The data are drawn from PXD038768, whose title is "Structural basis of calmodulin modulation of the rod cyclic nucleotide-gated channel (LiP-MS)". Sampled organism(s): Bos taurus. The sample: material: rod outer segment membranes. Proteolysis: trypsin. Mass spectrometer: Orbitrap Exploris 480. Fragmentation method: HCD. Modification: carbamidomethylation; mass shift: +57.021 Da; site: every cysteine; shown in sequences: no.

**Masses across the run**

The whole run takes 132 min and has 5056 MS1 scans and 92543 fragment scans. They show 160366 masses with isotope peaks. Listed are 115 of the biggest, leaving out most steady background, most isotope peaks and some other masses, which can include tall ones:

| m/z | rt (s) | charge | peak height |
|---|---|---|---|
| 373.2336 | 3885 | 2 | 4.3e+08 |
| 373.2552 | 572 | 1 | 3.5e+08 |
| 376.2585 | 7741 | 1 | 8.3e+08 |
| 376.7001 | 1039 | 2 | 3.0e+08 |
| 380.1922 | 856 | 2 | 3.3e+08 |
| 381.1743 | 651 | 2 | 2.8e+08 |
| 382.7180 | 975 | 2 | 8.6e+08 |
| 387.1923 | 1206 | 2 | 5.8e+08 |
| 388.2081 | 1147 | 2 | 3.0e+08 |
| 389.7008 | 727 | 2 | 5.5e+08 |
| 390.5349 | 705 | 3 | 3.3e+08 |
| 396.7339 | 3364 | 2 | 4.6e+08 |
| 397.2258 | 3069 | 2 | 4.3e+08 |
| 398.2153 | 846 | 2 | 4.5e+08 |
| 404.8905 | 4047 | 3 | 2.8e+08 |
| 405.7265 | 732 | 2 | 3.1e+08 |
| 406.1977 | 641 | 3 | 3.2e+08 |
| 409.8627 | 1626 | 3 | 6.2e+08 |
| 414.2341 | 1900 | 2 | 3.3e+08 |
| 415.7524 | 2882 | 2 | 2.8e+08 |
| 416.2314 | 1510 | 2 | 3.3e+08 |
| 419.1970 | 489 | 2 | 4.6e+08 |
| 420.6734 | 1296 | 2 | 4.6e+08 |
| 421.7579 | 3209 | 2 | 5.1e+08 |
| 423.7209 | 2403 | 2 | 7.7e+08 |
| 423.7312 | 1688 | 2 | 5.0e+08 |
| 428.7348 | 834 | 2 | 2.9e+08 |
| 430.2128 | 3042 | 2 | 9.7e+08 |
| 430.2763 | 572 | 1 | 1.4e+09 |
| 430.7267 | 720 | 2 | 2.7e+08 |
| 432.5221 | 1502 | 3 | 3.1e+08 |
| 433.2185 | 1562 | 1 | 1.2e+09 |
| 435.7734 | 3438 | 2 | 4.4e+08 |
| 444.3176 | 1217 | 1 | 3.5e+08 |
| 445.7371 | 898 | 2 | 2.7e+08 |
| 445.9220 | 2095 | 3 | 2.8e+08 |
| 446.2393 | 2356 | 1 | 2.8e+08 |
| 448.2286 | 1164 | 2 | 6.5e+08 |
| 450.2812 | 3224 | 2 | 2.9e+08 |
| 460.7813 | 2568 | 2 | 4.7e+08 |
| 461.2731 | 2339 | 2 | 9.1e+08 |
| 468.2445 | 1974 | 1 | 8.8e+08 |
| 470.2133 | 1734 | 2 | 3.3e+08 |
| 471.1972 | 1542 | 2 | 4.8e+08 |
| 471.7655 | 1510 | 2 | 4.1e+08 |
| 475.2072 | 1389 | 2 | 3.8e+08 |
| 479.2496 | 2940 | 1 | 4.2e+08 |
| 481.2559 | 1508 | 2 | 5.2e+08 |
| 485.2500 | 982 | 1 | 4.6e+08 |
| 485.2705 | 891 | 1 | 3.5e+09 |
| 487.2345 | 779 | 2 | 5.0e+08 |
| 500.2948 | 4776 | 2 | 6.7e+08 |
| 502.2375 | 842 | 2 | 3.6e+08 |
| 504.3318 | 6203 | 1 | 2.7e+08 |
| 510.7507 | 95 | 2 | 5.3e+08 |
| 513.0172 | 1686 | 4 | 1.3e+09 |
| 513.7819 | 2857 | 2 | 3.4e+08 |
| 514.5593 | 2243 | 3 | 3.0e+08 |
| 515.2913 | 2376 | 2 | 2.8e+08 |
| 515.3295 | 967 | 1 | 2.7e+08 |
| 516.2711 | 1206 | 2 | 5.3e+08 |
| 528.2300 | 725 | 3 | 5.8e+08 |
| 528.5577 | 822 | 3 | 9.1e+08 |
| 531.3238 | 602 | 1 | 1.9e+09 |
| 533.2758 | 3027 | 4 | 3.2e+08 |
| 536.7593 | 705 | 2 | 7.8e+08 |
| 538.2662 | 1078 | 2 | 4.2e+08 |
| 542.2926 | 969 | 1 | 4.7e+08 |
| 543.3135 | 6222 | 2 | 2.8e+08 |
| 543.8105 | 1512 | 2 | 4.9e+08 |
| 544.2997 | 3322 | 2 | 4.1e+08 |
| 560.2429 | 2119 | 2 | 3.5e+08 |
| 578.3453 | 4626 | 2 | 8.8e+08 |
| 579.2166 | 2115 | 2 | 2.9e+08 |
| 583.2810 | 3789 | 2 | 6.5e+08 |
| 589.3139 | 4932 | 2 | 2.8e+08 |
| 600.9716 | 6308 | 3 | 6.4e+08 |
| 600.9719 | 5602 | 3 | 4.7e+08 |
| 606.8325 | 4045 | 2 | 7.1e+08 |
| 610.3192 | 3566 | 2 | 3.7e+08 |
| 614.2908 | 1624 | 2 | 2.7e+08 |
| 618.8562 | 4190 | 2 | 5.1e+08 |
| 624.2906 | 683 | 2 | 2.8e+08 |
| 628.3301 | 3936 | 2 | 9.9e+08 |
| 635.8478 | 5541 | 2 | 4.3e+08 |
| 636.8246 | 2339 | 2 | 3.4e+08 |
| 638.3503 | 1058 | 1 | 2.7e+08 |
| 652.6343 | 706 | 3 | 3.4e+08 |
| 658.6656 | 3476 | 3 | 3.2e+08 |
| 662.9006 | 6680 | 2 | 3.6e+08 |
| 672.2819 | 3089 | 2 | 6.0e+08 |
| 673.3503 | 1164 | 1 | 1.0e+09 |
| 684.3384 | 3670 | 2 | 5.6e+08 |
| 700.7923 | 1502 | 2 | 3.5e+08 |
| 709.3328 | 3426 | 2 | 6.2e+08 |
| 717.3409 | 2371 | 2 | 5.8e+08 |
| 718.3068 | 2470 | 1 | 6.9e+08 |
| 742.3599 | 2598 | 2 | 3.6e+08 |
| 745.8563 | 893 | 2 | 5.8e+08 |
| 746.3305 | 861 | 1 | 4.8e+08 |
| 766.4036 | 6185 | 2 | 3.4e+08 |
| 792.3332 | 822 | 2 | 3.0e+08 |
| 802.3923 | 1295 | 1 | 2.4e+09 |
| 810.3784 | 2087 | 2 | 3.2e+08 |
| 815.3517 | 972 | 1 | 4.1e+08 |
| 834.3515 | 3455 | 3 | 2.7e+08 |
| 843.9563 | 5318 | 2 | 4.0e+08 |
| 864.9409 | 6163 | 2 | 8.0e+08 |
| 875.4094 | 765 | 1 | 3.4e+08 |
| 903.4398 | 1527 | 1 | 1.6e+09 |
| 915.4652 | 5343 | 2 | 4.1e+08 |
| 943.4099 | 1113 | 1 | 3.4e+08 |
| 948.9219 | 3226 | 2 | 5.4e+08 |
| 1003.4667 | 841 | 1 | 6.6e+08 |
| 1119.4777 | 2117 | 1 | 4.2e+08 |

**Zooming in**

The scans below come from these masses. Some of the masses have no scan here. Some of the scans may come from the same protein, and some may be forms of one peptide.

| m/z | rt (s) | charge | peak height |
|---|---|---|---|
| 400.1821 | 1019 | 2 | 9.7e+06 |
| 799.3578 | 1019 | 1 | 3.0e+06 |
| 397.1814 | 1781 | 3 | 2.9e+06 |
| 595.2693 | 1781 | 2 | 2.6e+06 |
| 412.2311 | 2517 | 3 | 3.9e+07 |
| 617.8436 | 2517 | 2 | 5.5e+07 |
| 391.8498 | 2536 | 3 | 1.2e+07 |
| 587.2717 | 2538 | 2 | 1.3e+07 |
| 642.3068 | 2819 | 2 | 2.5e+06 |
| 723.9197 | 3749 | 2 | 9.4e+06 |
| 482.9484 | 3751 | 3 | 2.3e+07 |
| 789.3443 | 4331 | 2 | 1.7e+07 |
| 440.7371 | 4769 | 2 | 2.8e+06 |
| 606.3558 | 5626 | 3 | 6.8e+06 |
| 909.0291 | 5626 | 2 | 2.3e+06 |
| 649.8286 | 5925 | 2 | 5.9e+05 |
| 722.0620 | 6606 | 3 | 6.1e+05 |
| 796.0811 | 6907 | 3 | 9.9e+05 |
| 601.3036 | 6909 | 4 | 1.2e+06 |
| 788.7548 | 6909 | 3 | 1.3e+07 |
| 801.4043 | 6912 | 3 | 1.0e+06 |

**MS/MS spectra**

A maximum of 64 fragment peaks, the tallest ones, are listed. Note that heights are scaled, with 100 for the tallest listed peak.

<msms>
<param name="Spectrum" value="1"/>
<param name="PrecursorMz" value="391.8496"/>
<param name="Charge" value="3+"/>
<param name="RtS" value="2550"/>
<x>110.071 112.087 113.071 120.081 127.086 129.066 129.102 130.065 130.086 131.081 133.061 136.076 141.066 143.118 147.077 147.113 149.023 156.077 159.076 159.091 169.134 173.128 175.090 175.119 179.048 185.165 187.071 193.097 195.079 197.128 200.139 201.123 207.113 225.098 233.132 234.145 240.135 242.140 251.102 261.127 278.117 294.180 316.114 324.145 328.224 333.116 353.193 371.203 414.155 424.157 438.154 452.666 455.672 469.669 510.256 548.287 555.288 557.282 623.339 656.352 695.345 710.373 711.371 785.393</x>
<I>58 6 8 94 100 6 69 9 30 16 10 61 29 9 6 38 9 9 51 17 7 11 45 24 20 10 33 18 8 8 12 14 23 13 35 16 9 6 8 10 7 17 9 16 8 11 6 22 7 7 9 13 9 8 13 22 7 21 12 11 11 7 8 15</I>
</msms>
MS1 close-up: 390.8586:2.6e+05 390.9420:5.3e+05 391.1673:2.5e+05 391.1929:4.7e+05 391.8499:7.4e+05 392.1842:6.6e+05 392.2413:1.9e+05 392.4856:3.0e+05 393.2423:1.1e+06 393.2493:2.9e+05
Fragment matches: 147.113: y(1) +K, 234.145: y(2) +S, 371.203: y(3) +H, 557.282: y(4) +W, 656.352: y(5) +V, 785.393: y(6) +E, 129.102: y(1)-H2O, 130.086: y(1)-NH3, 353.193: y(3)-H2O, 175.090: a(2), 316.114: GEE internal, 110.071: imm. H, 159.091: imm. W
Sequences that fit:
* AMGEEVWHSK	99%
From: Neural cell adhesion molecule 1 (NCAM1, P31836)

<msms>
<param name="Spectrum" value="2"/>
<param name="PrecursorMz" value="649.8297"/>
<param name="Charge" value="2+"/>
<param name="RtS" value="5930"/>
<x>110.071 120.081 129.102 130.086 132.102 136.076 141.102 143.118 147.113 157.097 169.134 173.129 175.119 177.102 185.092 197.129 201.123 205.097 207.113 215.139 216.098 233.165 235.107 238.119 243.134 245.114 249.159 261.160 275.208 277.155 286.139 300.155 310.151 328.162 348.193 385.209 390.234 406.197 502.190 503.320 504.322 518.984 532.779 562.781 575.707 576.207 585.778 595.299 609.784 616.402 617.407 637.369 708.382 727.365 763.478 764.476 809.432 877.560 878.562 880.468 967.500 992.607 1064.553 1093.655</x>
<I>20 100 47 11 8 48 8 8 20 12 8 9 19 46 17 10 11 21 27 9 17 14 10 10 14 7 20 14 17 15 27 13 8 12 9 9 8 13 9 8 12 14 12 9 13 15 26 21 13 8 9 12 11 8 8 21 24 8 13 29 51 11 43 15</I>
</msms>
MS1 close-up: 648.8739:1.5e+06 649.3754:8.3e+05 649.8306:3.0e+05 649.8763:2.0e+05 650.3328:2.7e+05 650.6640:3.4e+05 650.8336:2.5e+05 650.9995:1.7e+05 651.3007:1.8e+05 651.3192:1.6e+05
Fragment matches: 175.119: y(1) +R, 595.299: y(4) +SWF, 708.382: y(5) +I, 809.432: y(6) +T, 880.468: y(7) +A, 967.500: y(8) +S, 1064.553: y(9) +P, 532.779: y(9)++, 235.107: b(2) +AY, 207.113: a(2), 120.081: imm. F, 136.076: imm. Y
Sequences that fit:
* AYPSATISWFR	99%
From: Neural cell adhesion molecule 1 (NCAM1, P31836)

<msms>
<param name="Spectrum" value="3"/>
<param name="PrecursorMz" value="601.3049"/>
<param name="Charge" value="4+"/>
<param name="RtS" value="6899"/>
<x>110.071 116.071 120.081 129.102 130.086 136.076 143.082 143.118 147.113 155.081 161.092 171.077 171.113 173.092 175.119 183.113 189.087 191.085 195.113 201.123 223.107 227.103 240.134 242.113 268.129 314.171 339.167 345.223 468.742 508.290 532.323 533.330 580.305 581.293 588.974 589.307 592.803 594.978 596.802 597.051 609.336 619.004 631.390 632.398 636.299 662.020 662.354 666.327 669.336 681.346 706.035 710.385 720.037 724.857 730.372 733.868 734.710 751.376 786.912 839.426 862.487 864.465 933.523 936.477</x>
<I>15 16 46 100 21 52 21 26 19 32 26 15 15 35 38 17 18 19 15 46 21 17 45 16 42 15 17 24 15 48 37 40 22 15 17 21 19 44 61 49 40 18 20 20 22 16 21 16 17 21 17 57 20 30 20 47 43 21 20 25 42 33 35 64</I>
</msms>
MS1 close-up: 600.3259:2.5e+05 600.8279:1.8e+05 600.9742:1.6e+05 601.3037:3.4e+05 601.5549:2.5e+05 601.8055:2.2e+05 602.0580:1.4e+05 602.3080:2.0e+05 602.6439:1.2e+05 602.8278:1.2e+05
Fragment matches: 175.119: y(1) +R, 345.223: y(3) +AV, 508.290: y(4) +Y, 609.336: y(5) +T, 710.385: y(6) +T, 839.426: y(7) +E, 936.477: y(8) +P, 468.742: y(8)++, 662.020: y(18)+++, 734.710: y(20)+++ +SM, 733.868: b(14)++, 724.857: b(14)-H2O++, 173.092: a(2), 596.802: precursor-H2O++++, 597.051: precursor-NH3++++, 136.076: imm. Y, 662.354: y(18)+++ isotope
Sequences that fit:
* EASMEGIVTIVGLKPETTYAVR + a calcium ion in place of two protons (+37.947 Da) (site open)	40%
From: Neural cell adhesion molecule 1 (NCAM1, P31836), if the peptide is right

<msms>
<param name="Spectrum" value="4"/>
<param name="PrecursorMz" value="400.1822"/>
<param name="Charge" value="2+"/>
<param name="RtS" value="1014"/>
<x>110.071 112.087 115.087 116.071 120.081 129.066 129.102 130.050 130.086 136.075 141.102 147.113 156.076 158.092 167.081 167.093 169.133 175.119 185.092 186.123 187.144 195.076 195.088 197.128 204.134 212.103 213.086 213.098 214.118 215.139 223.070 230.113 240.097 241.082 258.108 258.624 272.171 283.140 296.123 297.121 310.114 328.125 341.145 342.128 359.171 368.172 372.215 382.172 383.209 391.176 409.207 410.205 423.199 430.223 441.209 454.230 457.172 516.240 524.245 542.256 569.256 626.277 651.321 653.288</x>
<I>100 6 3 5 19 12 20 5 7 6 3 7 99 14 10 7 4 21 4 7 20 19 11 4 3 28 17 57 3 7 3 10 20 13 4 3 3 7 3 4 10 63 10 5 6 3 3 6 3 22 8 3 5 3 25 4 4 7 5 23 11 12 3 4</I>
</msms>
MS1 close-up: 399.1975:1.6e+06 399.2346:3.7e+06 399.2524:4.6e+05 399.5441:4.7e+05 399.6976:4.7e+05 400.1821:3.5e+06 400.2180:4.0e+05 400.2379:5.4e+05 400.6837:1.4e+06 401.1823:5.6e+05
Fragment matches: 156.076: y(1) +H, 213.098: y(2) +G, 328.125: y(3) +D, 441.209: y(4) +L, 542.256: y(5) +T, 258.108: b(2) +QE, 195.088: y(2)-H2O, 310.114: y(3)-H2O, 423.199: y(4)-H2O, 212.103: y(4)-H2O++, 524.245: y(5)-H2O, 653.288: y(6)-H2O, 240.097: b(2)-H2O, 241.082: b(2)-NH3, 341.145: b(3)-H2O, 342.128: b(3)-NH3, 454.230: b(4)-H2O, 569.256: b(5)-H2O, 626.277: b(6)-H2O, 230.113: a(2), 391.176: precursor-H2O++, 187.144: TL-CO internal, 197.128: TL-H2O internal, 215.139: TL internal, 110.071: imm. H
Sequences that fit:
* QETLDGH	99%
From: Neural cell adhesion molecule 1 (NCAM1, P31836)

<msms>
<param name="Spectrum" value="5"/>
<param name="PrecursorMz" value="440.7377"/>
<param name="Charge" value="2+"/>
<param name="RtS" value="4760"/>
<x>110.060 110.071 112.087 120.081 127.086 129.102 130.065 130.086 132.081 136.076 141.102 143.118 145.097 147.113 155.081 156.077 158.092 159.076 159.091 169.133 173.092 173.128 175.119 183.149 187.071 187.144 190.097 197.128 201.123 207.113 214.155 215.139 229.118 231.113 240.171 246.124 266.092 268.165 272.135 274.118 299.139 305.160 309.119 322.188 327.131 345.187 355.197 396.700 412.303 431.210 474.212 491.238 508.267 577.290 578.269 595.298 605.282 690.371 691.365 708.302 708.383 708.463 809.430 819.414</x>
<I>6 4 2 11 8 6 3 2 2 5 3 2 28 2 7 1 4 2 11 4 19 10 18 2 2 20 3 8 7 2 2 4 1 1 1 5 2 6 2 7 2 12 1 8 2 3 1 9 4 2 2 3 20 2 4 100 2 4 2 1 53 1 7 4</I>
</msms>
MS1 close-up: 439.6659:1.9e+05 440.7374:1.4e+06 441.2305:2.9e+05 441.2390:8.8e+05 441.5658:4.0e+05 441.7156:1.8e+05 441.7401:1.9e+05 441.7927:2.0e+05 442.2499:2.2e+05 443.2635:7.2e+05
Relative to scan 2, this peptide measures about 418.18 Da lighter. Shared peaks include scan 2's y(1), y(4), y(5) and y(6).
Fragment matches: 175.119: y(1) +R, 322.188: y(2) +F, 508.267: y(3) +W, 595.298: y(4) +S, 708.383: y(5) +I, 809.430: y(6) +T, 173.092: b(2) +AT, 158.092: y(1)-NH3, 305.160: y(2)-NH3, 491.238: y(3)-NH3, 577.290: y(4)-H2O, 578.269: y(4)-NH3, 690.371: y(5)-H2O, 155.081: b(2)-H2O, 268.165: b(3)-H2O, 355.197: b(4)-H2O, 145.097: a(2), 173.128: IS-CO internal, 187.144: TI-CO internal, 197.128: TI-H2O internal, 201.123: IS internal, 215.139: TI internal, 246.124: SW-CO internal, 274.118: SW internal, 112.087: imm. R-NH3, 120.081: imm. F, 159.091: imm. W
Sequences that fit:
* ATISWFR	99%
From: Neural cell adhesion molecule 1 (NCAM1, P31836)

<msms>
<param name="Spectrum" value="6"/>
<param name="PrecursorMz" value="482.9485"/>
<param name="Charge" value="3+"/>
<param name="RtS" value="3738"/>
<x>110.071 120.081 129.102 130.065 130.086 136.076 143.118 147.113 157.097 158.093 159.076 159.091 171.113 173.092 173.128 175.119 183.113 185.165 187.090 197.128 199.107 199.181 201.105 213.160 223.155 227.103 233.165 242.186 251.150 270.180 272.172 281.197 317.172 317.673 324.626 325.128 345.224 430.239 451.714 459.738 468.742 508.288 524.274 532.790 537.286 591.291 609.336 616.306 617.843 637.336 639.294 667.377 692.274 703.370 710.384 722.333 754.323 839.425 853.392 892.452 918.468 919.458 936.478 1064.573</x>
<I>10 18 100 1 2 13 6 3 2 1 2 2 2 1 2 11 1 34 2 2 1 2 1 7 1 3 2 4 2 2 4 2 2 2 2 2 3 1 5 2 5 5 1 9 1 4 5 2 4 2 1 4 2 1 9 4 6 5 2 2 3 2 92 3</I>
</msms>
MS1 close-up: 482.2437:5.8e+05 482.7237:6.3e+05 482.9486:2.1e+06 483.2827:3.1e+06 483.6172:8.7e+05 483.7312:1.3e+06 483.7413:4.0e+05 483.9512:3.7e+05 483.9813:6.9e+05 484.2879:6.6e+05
Fragment matches: 175.119: y(1) +R, 345.224: y(3) +AV, 508.288: y(4) +Y, 609.336: y(5) +T, 710.384: y(6) +T, 839.425: y(7) +E, 936.478: y(8) +P, 468.742: y(8)++, 1064.573: y(9) +K, 532.790: y(9)++, 617.843: y(11)++ +GL, 667.377: y(12)++ +V, 213.160: b(2) +IV, 270.180: b(3) +G, 158.093: y(1)-NH3, 918.468: y(8)-H2O, 919.458: y(8)-NH3, 459.738: y(8)-H2O++, 524.274: y(9)-NH3++, 185.165: a(2), 242.186: a(3), 129.102: VG-CO internal, 143.118: GL-CO internal, 157.097: VG internal, 171.113: GL internal, 199.107: PE-CO internal, 227.103: PE internal, 136.076: imm. Y
Sequences that fit:
* IVGLKPETTYAVR	99%
From: Neural cell adhesion molecule 1 (NCAM1, P31836)

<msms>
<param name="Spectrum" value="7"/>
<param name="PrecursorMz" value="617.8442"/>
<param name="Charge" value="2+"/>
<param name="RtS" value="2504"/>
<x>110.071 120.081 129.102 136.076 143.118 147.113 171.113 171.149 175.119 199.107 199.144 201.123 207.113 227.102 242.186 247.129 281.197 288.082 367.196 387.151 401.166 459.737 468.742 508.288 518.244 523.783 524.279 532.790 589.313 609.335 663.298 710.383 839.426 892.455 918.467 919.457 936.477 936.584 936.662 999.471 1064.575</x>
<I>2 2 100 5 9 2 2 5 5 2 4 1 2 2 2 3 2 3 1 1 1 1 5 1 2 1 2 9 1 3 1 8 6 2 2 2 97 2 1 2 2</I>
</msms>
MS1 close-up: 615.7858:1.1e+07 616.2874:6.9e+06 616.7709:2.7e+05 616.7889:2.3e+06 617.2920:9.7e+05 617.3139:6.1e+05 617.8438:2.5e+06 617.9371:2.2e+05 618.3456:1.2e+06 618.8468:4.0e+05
Against scan 6, the neutral mass is about 212.15 Da lighter. Shared peaks include scan 6's y(4), y(5), y(6), y(7), y(8), y(8)++, y(9) and y(9)++.
Fragment matches: 175.119: y(1) +R, 508.288: y(4) +YAV, 609.335: y(5) +T, 710.383: y(6) +T, 839.426: y(7) +E, 936.477: y(8) +P, 468.742: y(8)++, 1064.575: y(9) +K, 532.790: y(9)++, 171.113: b(2) +GL, 918.467: y(8)-H2O, 919.457: y(8)-NH3, 459.737: y(8)-H2O++, 523.783: y(9)-H2O++, 524.279: y(9)-NH3++, 281.197: b(3)-H2O, 143.118: a(2), 199.107: PE-CO internal, 227.102: PE internal, 242.186: LK internal, 663.298: PETTYA internal, 136.076: imm. Y
Sequences that fit:
* GLKPETTYAVR	99%
From: Neural cell adhesion molecule 1 (NCAM1, P31836)

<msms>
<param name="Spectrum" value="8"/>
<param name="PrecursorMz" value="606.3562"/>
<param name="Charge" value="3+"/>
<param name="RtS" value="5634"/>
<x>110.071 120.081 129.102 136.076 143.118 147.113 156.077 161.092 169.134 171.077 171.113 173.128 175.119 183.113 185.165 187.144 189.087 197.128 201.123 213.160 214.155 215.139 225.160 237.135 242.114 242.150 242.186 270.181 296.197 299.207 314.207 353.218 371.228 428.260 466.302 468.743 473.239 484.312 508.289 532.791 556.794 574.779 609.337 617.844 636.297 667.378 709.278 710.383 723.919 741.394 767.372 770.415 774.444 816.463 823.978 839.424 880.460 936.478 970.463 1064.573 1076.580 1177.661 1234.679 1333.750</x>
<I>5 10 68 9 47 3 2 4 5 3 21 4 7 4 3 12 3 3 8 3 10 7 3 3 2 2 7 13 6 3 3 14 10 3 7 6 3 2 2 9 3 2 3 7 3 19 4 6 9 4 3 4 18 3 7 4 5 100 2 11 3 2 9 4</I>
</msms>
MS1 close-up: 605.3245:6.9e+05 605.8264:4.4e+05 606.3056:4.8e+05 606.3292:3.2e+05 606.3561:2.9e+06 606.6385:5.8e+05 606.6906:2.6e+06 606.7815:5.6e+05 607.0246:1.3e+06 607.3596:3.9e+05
Against scan 6, the neutral mass is about 370.22 Da heavier. Shared peaks include that scan's y(6), y(7), y(8), y(8)++, y(9), y(9)++, y(11)++ and y(12)++.
Fragment matches: 175.119: y(1) +R, 508.289: y(4) +YAV, 609.337: y(5) +T, 710.383: y(6) +T, 839.424: y(7) +E, 936.478: y(8) +P, 468.743: y(8)++, 1064.573: y(9) +K, 532.791: y(9)++, 1177.661: y(10) +L, 1234.679: y(11) +G, 617.844: y(11)++, 1333.750: y(12) +V, 667.378: y(12)++, 723.919: y(13)++ +I, 774.444: y(14)++ +T, 823.978: y(15)++ +V, 171.113: b(2) +GI, 270.181: b(3) +V, 371.228: b(4) +T, 484.312: b(5) +I, 353.218: b(4)-H2O, 466.302: b(5)-H2O, 143.118: a(2), 242.186: a(3), 173.128: VT-CO internal, 183.113: VT-H2O internal, 185.165: IV-CO internal, 187.144: TI-CO internal, 197.128: TI-H2O internal, 201.123: VT internal, 213.160: IV internal, 215.139: TI internal, 296.197: IVT-H2O internal, 299.207: GLK internal, 314.207: IVT internal, 136.076: imm. Y
Sequences that fit:
* GIVTIVGLKPETTYAVR	99%
From: Neural cell adhesion molecule 1 (NCAM1, P31836)

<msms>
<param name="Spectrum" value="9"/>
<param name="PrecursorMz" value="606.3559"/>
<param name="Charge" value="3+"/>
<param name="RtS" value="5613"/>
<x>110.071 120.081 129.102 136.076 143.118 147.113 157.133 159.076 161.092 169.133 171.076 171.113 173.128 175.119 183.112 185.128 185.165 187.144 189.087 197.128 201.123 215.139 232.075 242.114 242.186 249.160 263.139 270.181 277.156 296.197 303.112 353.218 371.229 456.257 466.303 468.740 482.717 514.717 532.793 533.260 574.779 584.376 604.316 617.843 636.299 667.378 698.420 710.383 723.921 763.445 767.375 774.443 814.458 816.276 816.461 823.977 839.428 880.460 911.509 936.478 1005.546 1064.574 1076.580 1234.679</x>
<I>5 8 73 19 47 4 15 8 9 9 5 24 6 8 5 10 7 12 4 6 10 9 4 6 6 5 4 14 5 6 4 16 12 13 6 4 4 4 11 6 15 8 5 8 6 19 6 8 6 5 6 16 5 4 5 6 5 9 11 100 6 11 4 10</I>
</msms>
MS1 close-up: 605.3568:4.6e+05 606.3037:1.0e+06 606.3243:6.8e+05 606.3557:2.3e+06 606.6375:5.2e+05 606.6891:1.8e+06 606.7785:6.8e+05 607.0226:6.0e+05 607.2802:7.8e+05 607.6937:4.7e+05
Same precursor as scan 8 and at about the same time. The peaks in common include that scan's y(9), y(9)++, y(11), y(11)++, y(12)++, y(13)++, y(14)++ and y(15)++.
Fragment matches: 175.119: y(1) +R, 710.383: y(6), 839.428: y(7) +E, 936.478: y(8) +P, 468.740: y(8)++, 1064.574: y(9) +K, 532.793: y(9)++, 1234.679: y(11) +GL, 617.843: y(11)++, 667.378: y(12)++ +V, 723.921: y(13)++ +I, 774.443: y(14)++ +T, 823.977: y(15)++ +V, 171.113: b(2) +GI, 270.181: b(3) +V, 371.229: b(4) +T, 353.218: b(4)-H2O, 466.303: b(5)-H2O, 143.118: a(2), 242.186: a(3), 173.128: VT-CO internal, 183.112: VT-H2O internal, 187.144: TI-CO internal, 197.128: TI-H2O internal, 201.123: VT internal, 215.139: TI internal, 136.076: imm. Y
Sequences that fit:
* GIVTIVGLKPETTYAVR	99%
From: Neural cell adhesion molecule 1 (NCAM1, P31836)

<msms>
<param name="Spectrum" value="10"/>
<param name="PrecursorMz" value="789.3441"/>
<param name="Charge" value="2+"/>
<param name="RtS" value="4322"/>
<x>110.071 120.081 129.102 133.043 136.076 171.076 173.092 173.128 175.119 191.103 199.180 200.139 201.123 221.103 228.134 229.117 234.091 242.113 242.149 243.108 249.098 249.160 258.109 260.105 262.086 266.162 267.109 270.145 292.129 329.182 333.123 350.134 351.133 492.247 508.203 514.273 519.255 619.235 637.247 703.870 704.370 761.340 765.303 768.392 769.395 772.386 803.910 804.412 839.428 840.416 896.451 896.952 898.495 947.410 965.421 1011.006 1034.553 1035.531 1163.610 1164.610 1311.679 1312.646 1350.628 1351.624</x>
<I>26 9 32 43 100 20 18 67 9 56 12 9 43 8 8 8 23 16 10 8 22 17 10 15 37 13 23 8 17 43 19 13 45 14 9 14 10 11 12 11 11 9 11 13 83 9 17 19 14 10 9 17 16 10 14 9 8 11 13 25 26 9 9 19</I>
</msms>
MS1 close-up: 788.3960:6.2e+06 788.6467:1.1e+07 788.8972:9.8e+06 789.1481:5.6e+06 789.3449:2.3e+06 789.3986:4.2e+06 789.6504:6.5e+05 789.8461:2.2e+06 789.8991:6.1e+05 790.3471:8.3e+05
Fragment matches: 191.103: y(2) +TA, 351.133: y(3) +C, 201.123: b(2) +SI, 329.182: b(3) +Q, 492.247: b(4) +Y, 965.421: b(9), 173.092: y(2)-H2O, 333.123: y(3)-H2O, 761.340: b(7)-H2O, 947.410: b(9)-H2O, 173.128: a(2), 258.109: AGE internal, 350.134: GEY internal, 508.203: QYTD internal, 133.043: imm. C(cam), 136.076: imm. Y
Sequences that fit:
* SIQYTDAGEYVCTA	90%
From: Neural cell adhesion molecule 1 (NCAM1, P31836)

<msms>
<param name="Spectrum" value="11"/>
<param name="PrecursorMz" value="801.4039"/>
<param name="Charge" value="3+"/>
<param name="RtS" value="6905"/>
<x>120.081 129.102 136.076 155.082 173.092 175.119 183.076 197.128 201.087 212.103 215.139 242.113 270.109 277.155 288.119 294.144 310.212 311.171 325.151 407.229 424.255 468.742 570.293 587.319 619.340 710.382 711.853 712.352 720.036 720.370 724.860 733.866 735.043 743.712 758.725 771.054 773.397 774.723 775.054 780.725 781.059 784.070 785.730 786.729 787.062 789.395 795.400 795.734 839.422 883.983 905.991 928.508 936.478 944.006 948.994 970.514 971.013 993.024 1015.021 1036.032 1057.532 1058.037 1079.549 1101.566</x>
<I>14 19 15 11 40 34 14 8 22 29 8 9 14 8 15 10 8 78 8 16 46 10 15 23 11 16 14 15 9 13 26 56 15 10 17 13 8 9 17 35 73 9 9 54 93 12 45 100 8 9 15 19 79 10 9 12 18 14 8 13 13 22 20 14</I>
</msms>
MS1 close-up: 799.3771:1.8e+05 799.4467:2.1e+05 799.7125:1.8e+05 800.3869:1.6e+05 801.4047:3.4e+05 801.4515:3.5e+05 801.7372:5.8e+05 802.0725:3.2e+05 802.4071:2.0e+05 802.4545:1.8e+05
Fragment matches: 175.119: y(1) +R, 710.382: y(6), 839.422: y(7) +E, 936.478: y(8) +P, 468.742: y(8)++, 1058.037: y(19)++, 1101.566: y(20)++ +S, 201.087: b(2) +EA, 288.119: b(3) +S, 733.866: b(14)++, 183.076: b(2)-H2O, 270.109: b(3)-H2O, 724.860: b(14)-H2O++, 173.092: a(2), 795.400: precursor-H2O+++, 795.734: precursor-NH3+++, 136.076: imm. Y
Sequences that fit:
* EASMEGIVTIVGLKPETTYAVR + a calcium ion in place of two protons (+37.947 Da) (site open)	40%
From: Neural cell adhesion molecule 1 (NCAM1, P31836), if the peptide is right

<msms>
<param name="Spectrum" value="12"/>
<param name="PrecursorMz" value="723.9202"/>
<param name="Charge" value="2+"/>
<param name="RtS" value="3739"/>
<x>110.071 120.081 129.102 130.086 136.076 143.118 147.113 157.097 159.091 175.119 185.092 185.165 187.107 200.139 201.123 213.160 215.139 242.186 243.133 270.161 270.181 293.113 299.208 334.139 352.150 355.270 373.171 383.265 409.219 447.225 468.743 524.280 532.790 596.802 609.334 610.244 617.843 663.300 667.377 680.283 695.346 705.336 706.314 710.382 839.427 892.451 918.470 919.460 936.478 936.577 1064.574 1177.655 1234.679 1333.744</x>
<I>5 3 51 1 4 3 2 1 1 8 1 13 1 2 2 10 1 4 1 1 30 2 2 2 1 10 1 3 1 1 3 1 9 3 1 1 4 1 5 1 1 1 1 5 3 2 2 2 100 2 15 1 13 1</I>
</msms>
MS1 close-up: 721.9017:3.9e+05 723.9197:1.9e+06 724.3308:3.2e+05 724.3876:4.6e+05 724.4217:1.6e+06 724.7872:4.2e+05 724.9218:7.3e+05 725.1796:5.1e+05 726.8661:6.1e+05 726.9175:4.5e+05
Same neutral mass as scan 6, in a different charge state and at about the same time. Recurring here: scan 6's y(6), y(7), y(8), y(8)++, y(9), y(9)++, y(11)++ and y(12)++.
Fragment matches: 175.119: y(1) +R, 609.334: y(5), 710.382: y(6) +T, 839.427: y(7) +E, 936.478: y(8) +P, 468.743: y(8)++, 1064.574: y(9) +K, 532.790: y(9)++, 1177.655: y(10) +L, 1234.679: y(11) +G, 617.843: y(11)++, 1333.744: y(12) +V, 667.377: y(12)++, 213.160: b(2) +IV, 270.181: b(3) +G, 383.265: b(4) +L, 918.470: y(8)-H2O, 919.460: y(8)-NH3, 524.280: y(9)-NH3++, 185.165: a(2), 242.186: a(3), 355.270: a(4), 129.102: VG-CO internal, 157.097: VG internal, 299.208: GLK internal, 663.300: PETTYA internal, 136.076: imm. Y
Sequences that fit:
* IVGLKPETTYAVR	99%
From: Neural cell adhesion molecule 1 (NCAM1, P31836)

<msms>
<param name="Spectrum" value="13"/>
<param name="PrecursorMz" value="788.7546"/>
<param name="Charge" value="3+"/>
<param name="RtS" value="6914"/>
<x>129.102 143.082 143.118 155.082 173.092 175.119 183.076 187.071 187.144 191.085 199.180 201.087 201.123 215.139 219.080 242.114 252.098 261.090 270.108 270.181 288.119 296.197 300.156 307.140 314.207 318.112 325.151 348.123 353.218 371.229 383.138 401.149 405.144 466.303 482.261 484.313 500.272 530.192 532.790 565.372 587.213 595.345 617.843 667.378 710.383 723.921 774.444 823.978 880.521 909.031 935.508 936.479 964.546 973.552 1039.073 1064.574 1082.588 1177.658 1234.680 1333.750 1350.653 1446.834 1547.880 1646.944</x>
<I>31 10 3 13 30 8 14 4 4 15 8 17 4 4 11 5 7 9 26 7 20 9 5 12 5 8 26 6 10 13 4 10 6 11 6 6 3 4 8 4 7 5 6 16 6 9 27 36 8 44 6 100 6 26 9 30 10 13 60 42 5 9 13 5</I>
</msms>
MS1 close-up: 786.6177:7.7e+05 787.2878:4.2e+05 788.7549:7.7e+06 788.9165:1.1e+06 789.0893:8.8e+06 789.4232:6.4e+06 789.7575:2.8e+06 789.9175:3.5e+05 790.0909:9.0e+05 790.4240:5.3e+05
Relative to scan 8, this peptide measures about 547.20 Da heavier. Recurring here: scan 8's y(10), y(11), y(11)++, y(12), y(12)++, y(13)++, y(14)++ and y(15)++.
Fragment matches: 175.119: y(1) +R, 710.383: y(6), 936.479: y(8) +PE, 1064.574: y(9) +K, 532.790: y(9)++, 1177.658: y(10) +L, 1234.680: y(11) +G, 617.843: y(11)++, 1333.750: y(12) +V, 667.378: y(12)++, 1446.834: y(13) +I, 723.921: y(13)++, 1547.880: y(14) +T, 774.444: y(14)++, 1646.944: y(15) +V, 823.978: y(15)++, 880.521: y(16)++ +I, 909.031: y(17)++ +G, 973.552: y(18)++ +E, 1039.073: y(19)++ +M, 1082.588: y(20)++ +S, 201.087: b(2) +EA, 288.119: b(3) +S, 964.546: y(18)-H2O++, 183.076: b(2)-H2O, 270.108: b(3)-H2O, 401.149: b(4)-H2O, 530.192: b(5)-H2O, 587.213: b(6)-H2O, 173.092: a(2), 187.071: EG internal, 187.144: TI-CO internal, 191.085: SM-CO internal, 201.123: VT internal, 215.139: TI internal, 219.080: SM internal, 261.090: ME internal, 270.181: GIV internal, 296.197: IVT-H2O internal, 300.156: EGI internal, 314.207: IVT internal, 318.112: MEG internal, 348.123: SME internal, 371.229: GIVT internal, 405.144: SMEG internal
Sequences that fit:
* EASMEGIVTIVGLKPETTYAVR	99%
From: Neural cell adhesion molecule 1 (NCAM1, P31836)

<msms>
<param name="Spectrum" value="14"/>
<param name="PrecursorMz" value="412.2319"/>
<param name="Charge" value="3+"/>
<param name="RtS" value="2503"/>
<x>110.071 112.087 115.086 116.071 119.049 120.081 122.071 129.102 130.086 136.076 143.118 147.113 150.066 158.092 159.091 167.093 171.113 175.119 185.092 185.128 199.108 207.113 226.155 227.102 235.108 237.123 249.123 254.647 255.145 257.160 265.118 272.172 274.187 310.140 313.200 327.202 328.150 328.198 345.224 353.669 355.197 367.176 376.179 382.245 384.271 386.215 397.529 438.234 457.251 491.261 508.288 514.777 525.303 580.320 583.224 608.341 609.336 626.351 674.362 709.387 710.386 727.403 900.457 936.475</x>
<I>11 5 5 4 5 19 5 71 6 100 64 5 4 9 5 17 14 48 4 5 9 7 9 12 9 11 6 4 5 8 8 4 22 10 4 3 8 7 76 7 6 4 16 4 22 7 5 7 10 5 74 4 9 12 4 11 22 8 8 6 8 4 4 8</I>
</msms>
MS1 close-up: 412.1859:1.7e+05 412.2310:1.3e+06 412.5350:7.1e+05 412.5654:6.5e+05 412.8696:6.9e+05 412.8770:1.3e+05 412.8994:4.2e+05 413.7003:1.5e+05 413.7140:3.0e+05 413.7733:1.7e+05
Same neutral mass as scan 7, in a different charge state and at about the same time. Shared peaks include scan 7's b(2), y(1), y(4), y(5), y(6) and y(8).
Fragment matches: 175.119: y(1) +R, 274.187: y(2) +V, 345.224: y(3) +A, 508.288: y(4) +Y, 254.647: y(4)++, 609.336: y(5) +T, 710.386: y(6) +T, 936.475: y(8) +PE, 171.113: b(2) +GL, 525.303: b(5) +KPE, 626.351: b(6) +T, 727.403: b(7) +T, 158.092: y(1)-NH3, 257.160: y(2)-NH3, 328.198: y(3)-NH3, 491.261: y(4)-NH3, 608.341: b(6)-H2O, 709.387: b(7)-H2O, 355.197: b(7)-H2O++, 143.118: a(2), 199.108: PE-CO internal, 207.113: YA-CO internal, 226.155: KP internal, 227.102: PE internal, 235.108: YA internal, 237.123: TY-CO internal, 265.118: TY internal, 310.140: PET-H2O internal, 328.150: PET internal, 112.087: imm. R-NH3, 136.076: imm. Y
Sequences that fit:
* GLKPETTYAVR	99%
From: Neural cell adhesion molecule 1 (NCAM1, P31836)

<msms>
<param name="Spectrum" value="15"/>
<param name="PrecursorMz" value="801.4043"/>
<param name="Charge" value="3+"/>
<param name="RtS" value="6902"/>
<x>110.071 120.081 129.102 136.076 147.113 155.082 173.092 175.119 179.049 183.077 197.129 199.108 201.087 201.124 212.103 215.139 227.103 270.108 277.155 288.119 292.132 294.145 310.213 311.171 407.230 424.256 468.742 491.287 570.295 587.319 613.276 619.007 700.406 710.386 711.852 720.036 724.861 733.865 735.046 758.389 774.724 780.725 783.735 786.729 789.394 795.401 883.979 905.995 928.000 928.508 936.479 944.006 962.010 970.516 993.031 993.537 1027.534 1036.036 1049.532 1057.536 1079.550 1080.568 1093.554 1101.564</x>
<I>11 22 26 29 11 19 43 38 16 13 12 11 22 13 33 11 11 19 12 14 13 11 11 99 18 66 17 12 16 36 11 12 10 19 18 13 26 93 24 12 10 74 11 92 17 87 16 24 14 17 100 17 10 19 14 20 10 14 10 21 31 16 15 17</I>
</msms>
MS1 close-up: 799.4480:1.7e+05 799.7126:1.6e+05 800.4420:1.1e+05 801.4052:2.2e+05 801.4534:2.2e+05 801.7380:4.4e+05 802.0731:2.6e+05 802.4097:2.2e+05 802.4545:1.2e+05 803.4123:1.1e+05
Fragment matches: 175.119: y(1) +R, 710.386: y(6), 936.479: y(8) +PE, 468.742: y(8)++, 1101.564: y(20)++, 758.389: y(21)+++ +A, 201.087: b(2) +EA, 288.119: b(3) +S, 733.865: b(14)++, 1049.532: y(19)-NH3++, 183.077: b(2)-H2O, 270.108: b(3)-H2O, 724.861: b(14)-H2O++, 173.092: a(2), 795.401: precursor-H2O+++, 136.076: imm. Y
Sequences that fit:
* EASMEGIVTIVGLKPETTYAVR with a calcium ion in place of two protons (+37.947 Da) (unlocalised)	40%
From: Neural cell adhesion molecule 1 (NCAM1, P31836), if the peptide is right

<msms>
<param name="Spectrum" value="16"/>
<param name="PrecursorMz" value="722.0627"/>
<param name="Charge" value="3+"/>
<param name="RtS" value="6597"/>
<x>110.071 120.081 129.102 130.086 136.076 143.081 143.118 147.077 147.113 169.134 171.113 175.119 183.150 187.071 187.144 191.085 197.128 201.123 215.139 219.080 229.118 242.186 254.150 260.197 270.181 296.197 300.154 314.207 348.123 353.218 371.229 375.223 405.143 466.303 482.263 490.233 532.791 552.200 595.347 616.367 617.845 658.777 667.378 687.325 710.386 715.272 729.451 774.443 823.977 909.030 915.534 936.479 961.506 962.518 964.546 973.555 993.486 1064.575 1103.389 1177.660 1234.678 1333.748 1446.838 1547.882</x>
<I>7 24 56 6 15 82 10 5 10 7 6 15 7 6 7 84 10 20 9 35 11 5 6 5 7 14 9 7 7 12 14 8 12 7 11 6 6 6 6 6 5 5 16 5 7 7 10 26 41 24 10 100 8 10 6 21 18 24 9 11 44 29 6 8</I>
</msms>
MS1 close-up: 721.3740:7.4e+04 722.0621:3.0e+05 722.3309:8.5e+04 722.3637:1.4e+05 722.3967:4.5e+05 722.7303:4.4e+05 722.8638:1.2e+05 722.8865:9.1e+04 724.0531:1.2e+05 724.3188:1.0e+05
Against scan 13, the neutral mass is about 200.08 Da lighter. Shared peaks include that scan's y(12), y(12)++, y(13), y(14), y(14)++, y(15)++, y(17)++ and y(18)++.
Fragment matches: 175.119: y(1) +R, 710.386: y(6), 936.479: y(8) +PE, 1064.575: y(9) +K, 532.791: y(9)++, 1177.660: y(10) +L, 1234.678: y(11) +G, 617.845: y(11)++, 1333.748: y(12) +V, 667.378: y(12)++, 1446.838: y(13) +I, 1547.882: y(14) +T, 774.443: y(14)++, 823.977: y(15)++ +V, 909.030: y(17)++ +GI, 973.555: y(18)++ +E, 219.080: b(2) +SM, 348.123: b(3) +E, 405.143: b(4) +G, 964.546: y(18)-H2O++, 191.085: a(2), 143.118: GI-CO internal, 171.113: GI internal, 187.071: EG internal, 187.144: TI-CO internal, 197.128: TI-H2O internal, 201.123: VT internal, 215.139: TI internal, 242.186: LK internal, 270.181: GIV internal, 296.197: IVT-H2O internal, 300.154: EGI internal, 314.207: IVT internal, 371.229: GIVT internal, 136.076: imm. Y
Sequences that fit:
* SMEGIVTIVGLKPETTYAVR	99%
From: Neural cell adhesion molecule 1 (NCAM1, P31836)

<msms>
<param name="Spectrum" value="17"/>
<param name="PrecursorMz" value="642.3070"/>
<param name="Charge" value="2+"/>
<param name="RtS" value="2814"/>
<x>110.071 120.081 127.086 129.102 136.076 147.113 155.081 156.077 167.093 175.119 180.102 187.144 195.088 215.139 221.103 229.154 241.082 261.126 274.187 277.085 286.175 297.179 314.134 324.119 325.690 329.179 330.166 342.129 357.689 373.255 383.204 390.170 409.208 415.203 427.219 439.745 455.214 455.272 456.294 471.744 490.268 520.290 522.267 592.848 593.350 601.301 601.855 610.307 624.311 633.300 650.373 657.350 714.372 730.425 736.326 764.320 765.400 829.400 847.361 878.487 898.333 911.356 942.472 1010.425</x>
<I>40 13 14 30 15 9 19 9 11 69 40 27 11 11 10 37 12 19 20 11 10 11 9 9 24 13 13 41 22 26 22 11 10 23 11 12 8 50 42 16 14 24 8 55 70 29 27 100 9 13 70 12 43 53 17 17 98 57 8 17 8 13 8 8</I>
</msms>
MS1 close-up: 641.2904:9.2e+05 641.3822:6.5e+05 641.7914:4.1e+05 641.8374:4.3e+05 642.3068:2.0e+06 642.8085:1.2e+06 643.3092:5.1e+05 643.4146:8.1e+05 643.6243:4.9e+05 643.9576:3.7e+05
Fragment matches: 175.119: y(1) +R, 274.187: y(2) +V, 373.255: y(3) +V, 520.290: y(4) +M[Oxidation], 657.350: y(5) +H, 329.179: y(5)++, 714.372: y(6) +G, 357.689: y(6)++, 829.400: y(7) +D, 415.203: y(7)++, 471.744: y(8)++ +L, 522.267: y(9)++ +T, 241.082: b(2) +[Gln->pyro-Glu]-QE, 342.129: b(3) +T, 455.214: b(4) +L, 764.320: b(7) +DGH, 911.356: b(8) +M[Oxidation], 1010.425: b(9) +V, 456.294: y(4)-CH4SO, 593.350: y(5)-CH4SO, 297.179: y(5)-CH4SO++, 650.373: y(6)-CH4SO, 325.690: y(6)-CH4SO++, 765.400: y(7)-CH4SO, 383.204: y(7)-CH4SO++, 878.487: y(8)-CH4SO, 439.745: y(8)-CH4SO++, 490.268: y(9)-CH4SO++, 324.119: b(3)-H2O, 847.361: b(8)-CH4SO, 314.134: a(3), 427.219: a(4), 736.326: a(7), 610.307: precursor-CH4SO++, 633.300: precursor-H2O++, 330.166: TLD internal, 110.071: imm. H
Sequences that fit:
* [Gln->pyro-Glu]-QETLDGHM[Oxidation]VVR	99%
From: Neural cell adhesion molecule 1 (NCAM1, P31836)

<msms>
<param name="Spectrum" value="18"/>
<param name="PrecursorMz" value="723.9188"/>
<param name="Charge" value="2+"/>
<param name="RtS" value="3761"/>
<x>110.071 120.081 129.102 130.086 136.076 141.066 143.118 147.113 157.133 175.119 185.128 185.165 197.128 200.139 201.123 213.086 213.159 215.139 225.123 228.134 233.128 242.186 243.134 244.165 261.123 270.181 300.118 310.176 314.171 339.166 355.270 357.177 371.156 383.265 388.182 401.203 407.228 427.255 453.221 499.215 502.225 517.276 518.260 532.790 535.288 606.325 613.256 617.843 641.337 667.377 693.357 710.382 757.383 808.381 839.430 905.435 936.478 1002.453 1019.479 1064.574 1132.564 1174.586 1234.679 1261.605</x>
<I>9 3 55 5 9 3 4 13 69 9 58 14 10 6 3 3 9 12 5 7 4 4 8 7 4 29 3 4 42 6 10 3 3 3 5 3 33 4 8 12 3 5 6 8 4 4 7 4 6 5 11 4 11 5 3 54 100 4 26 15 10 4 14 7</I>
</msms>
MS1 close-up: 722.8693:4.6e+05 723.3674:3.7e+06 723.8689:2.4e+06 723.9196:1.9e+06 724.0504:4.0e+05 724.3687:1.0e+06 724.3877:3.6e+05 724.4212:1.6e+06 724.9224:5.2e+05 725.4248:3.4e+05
Same neutral mass as scan 6, at another charge and at about the same time. The peaks in common include scan 6's y(1), y(6), y(7), y(8), y(9), y(9)++, y(11)++ and y(12)++.
Fragment matches: 175.119: y(1) +R, 710.382: y(6), 839.430: y(7) +E, 936.478: y(8) +P, 1064.574: y(9) +K, 532.790: y(9)++, 1234.679: y(11) +GL, 617.843: y(11)++, 667.377: y(12)++ +V, 213.159: b(2) +IV, 270.181: b(3) +G, 383.265: b(4) +L, 693.357: y(6)-NH3, 185.165: a(2), 242.186: a(3), 355.270: a(4), 136.076: imm. Y
Sequences that fit:
* IVGLKPETTYAVR	99%
From: Neural cell adhesion molecule 1 (NCAM1, P31836)

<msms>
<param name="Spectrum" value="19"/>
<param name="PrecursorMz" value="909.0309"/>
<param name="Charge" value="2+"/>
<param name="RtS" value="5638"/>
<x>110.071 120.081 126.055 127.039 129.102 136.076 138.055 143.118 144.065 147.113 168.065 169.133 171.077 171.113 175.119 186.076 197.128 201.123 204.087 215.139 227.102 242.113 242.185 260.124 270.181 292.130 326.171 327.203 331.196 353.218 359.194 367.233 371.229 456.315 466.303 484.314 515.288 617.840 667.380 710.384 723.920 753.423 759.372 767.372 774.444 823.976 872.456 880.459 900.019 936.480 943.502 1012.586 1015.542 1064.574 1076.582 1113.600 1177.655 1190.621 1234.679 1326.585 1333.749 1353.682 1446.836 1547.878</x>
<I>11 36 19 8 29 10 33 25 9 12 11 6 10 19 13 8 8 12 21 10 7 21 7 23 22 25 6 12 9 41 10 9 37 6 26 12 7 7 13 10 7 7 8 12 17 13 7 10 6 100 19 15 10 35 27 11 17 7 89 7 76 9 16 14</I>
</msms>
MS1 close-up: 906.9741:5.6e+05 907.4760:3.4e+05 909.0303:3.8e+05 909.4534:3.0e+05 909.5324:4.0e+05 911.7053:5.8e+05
Same neutral mass as scan 8, in a different charge state and at about the same time. The peaks in common include scan 8's y(10), y(11), y(11)++, y(12), y(12)++, y(13)++, y(14)++ and y(15)++.
Fragment matches: 175.119: y(1) +R, 710.384: y(6), 936.480: y(8) +PE, 1064.574: y(9) +K, 1177.655: y(10) +L, 1234.679: y(11) +G, 617.840: y(11)++, 1333.749: y(12) +V, 667.380: y(12)++, 1446.836: y(13) +I, 723.920: y(13)++, 1547.878: y(14) +T, 774.444: y(14)++, 823.976: y(15)++ +V, 171.113: b(2) +GI, 270.181: b(3) +V, 371.229: b(4) +T, 484.314: b(5) +I, 353.218: b(4)-H2O, 466.303: b(5)-H2O, 143.118: a(2), 242.185: a(3), 456.315: a(5), 900.019: precursor-H2O++, 197.128: TI-H2O internal, 201.123: VT internal, 215.139: TI internal, 227.102: PE internal, 136.076: imm. Y
Sequences that fit:
* GIVTIVGLKPETTYAVR	99%
From: Neural cell adhesion molecule 1 (NCAM1, P31836)

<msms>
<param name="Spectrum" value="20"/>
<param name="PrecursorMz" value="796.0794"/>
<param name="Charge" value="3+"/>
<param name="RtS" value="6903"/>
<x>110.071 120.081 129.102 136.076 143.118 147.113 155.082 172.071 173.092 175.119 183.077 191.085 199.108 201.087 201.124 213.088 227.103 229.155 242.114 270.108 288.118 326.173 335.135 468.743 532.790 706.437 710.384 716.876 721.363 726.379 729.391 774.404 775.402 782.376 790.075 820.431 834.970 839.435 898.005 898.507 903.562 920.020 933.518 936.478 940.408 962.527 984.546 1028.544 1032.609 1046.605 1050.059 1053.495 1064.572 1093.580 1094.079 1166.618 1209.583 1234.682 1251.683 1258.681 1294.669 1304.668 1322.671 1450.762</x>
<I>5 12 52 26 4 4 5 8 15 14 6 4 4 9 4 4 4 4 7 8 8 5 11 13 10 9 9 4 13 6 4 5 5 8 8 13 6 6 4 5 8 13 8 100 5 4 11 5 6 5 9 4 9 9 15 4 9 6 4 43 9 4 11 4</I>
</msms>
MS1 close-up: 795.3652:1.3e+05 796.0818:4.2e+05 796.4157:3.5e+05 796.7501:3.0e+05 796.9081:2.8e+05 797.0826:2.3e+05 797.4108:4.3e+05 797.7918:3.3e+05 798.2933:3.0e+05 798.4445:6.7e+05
Fragment matches: nothing assigned
Sequences that fit: no confident match

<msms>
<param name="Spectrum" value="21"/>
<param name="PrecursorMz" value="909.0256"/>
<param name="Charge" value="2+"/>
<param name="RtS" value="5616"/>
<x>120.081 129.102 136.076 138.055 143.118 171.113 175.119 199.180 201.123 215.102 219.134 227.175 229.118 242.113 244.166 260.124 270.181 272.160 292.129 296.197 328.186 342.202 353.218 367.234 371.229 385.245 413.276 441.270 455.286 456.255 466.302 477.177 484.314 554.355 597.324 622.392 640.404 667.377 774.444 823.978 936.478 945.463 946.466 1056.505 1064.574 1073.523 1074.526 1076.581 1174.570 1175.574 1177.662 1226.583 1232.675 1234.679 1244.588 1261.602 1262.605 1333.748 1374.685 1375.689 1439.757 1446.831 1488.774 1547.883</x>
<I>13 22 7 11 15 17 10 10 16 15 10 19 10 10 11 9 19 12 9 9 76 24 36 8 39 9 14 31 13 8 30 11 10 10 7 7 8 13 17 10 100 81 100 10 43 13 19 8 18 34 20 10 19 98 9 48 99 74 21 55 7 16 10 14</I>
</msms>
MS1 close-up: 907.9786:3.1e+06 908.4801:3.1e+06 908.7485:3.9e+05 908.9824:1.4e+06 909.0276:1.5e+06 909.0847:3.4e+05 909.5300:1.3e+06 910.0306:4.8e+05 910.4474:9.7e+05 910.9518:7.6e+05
Same neutral mass as scan 9, in a different charge state and at about the same time. Shared peaks include that scan's b(4), y(1), y(8), y(9), y(11), y(12)++, y(14)++ and y(15)++.
Fragment matches: 175.119: y(1) +R, 936.478: y(8), 1064.574: y(9) +K, 1177.662: y(10) +L, 1234.679: y(11) +G, 1333.748: y(12) +V, 667.377: y(12)++, 1446.831: y(13) +I, 1547.883: y(14) +T, 774.444: y(14)++, 823.978: y(15)++ +V, 171.113: b(2) +GI, 270.181: b(3) +V, 371.229: b(4) +T, 484.314: b(5) +I, 640.404: b(7) +VG, 353.218: b(4)-H2O, 466.302: b(5)-H2O, 622.392: b(7)-H2O, 143.118: a(2), 413.276: VTIV internal, 136.076: imm. Y
Sequences that fit:
* GIVTIVGLKPETTYAVR	90%
From: Neural cell adhesion molecule 1 (NCAM1, P31836)

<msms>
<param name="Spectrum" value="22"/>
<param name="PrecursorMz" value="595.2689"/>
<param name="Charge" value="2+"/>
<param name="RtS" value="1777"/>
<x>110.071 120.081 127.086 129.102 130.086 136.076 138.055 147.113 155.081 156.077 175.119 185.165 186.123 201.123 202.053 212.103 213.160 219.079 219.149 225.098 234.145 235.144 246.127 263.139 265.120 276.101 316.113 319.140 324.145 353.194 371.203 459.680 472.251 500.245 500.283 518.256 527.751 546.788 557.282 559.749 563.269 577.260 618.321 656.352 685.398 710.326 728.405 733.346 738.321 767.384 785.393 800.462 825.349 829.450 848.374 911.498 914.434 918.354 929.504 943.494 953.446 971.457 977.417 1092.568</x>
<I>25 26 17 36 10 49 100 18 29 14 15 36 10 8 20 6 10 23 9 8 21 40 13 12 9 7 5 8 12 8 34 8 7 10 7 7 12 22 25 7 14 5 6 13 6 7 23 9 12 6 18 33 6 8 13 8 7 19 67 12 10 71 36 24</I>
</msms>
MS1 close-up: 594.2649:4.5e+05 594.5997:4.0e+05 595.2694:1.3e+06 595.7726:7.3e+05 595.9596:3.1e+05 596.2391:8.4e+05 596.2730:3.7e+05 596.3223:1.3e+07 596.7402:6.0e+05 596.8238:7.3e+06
Relative to scan 1, this peptide measures about 16.00 Da heavier. Recurring here: that scan's y(1), y(2), y(3), y(4), y(5) and y(6).
Fragment matches: 147.113: y(1) +K, 234.145: y(2) +S, 371.203: y(3) +H, 557.282: y(4) +W, 656.352: y(5) +V, 785.393: y(6) +E, 914.434: y(7) +E, 971.457: y(8) +G, 559.749: y(9)++ +M[Oxidation], 219.079: b(2) +AM[Oxidation], 276.101: b(3) +G, 129.102: y(1)-H2O, 130.086: y(1)-NH3, 353.194: y(3)-H2O, 767.384: y(6)-H2O, 953.446: y(8)-H2O, 527.751: y(9)-CH4SO++, 155.081: b(2)-CH4SO, 212.103: b(3)-CH4SO, 563.269: precursor-CH4SO++, 316.113: GEE internal, 110.071: imm. H
Sequences that fit:
* AM[Oxidation]GEEVWHSK	99%
From: Neural cell adhesion molecule 1 (NCAM1, P31836)
Probable co-eluting peptide: VFNGSGKPIDR, charge 2, m/z 595.32; its peaks: 175.119: y(1), 500.283: y(4), 685.398: y(6), 829.450: y(8), 943.494: y(9)

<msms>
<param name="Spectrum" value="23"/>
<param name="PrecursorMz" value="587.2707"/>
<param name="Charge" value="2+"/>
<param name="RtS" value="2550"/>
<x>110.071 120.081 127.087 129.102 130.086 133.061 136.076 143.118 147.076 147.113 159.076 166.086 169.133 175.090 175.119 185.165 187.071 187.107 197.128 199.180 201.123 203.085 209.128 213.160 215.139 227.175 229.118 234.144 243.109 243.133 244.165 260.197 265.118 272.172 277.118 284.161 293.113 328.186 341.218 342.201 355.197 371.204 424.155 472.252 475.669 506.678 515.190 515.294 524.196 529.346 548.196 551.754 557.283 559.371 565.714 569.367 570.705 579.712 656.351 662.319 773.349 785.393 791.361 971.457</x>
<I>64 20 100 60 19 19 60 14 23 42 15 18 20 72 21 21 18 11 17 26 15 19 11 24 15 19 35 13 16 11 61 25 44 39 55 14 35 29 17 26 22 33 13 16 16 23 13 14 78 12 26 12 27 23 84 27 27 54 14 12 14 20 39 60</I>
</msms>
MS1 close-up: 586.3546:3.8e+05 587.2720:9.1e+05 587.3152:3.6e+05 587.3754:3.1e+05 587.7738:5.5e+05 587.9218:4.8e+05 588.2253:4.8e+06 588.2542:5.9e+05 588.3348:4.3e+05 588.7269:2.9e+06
The same neutral mass as scan 1, at another charge and at about the same time. The peaks in common include that scan's y(1), y(2), y(3), y(4), y(5) and y(6).
Fragment matches: 147.113: y(1) +K, 234.144: y(2) +S, 371.204: y(3) +H, 557.283: y(4) +W, 656.351: y(5) +V, 785.393: y(6) +E, 971.457: y(8) +GE, 551.754: y(9)++ +M, 203.085: b(2) +AM, 129.102: y(1)-H2O, 130.086: y(1)-NH3, 175.090: a(2), 110.071: imm. H
Sequences that fit:
* AMGEEVWHSK	99%
From: Neural cell adhesion molecule 1 (NCAM1, P31836)

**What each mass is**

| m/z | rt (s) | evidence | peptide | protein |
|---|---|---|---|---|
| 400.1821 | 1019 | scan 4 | QETLDGH | NCAM1 |
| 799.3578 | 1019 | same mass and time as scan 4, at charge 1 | QETLDGH | NCAM1 |
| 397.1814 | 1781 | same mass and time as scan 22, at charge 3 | AM[Oxidation]GEEVWHSK | NCAM1 |
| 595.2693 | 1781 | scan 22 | AM[Oxidation]GEEVWHSK | NCAM1 |
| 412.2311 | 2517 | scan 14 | GLKPETTYAVR | NCAM1 |
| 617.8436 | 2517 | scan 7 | GLKPETTYAVR | NCAM1 |
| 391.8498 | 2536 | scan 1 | AMGEEVWHSK | NCAM1 |
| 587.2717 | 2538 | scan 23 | AMGEEVWHSK | NCAM1 |
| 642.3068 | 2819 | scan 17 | [Gln->pyro-Glu]-QETLDGHM[Oxidation]VVR | NCAM1 |
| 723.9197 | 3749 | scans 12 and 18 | IVGLKPETTYAVR | NCAM1 |
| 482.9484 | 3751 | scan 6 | IVGLKPETTYAVR | NCAM1 |
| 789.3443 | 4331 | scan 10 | SIQYTDAGEYVCTA | NCAM1 |
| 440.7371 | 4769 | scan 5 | ATISWFR | NCAM1 |
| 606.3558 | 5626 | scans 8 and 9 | GIVTIVGLKPETTYAVR | NCAM1 |
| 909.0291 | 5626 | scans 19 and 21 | GIVTIVGLKPETTYAVR | NCAM1 |
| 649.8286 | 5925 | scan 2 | AYPSATISWFR | NCAM1 |
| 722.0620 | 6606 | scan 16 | SMEGIVTIVGLKPETTYAVR | NCAM1 |
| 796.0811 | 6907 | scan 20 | unlabelled | - |
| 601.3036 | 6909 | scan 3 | EASMEGIVTIVGLKPETTYAVR with a calcium ion in place of two protons (+37.947 Da); the site is not settled (only a guess) | NCAM1, if the peptide is right |
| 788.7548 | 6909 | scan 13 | EASMEGIVTIVGLKPETTYAVR | NCAM1 |
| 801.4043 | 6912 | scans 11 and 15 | EASMEGIVTIVGLKPETTYAVR and a calcium ion in place of two protons (+37.947 Da), position not fixed by the fragments (only a guess) | NCAM1, if the peptide is right |

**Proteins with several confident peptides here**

- Scans 1, 2, 4, 5, 6, 7, 8, 9, 10, 12, 13, 14, 16, 17, 18, 19, 21, 22 and 23: 11 peptides of Neural cell adhesion molecule 1 (NCAM1, P31836). These scans cover residues 361-371, 383-396, 439-449, 548-557 and 563-584 of its 853 residues. Scans 3, 11 and 15 may belong here too.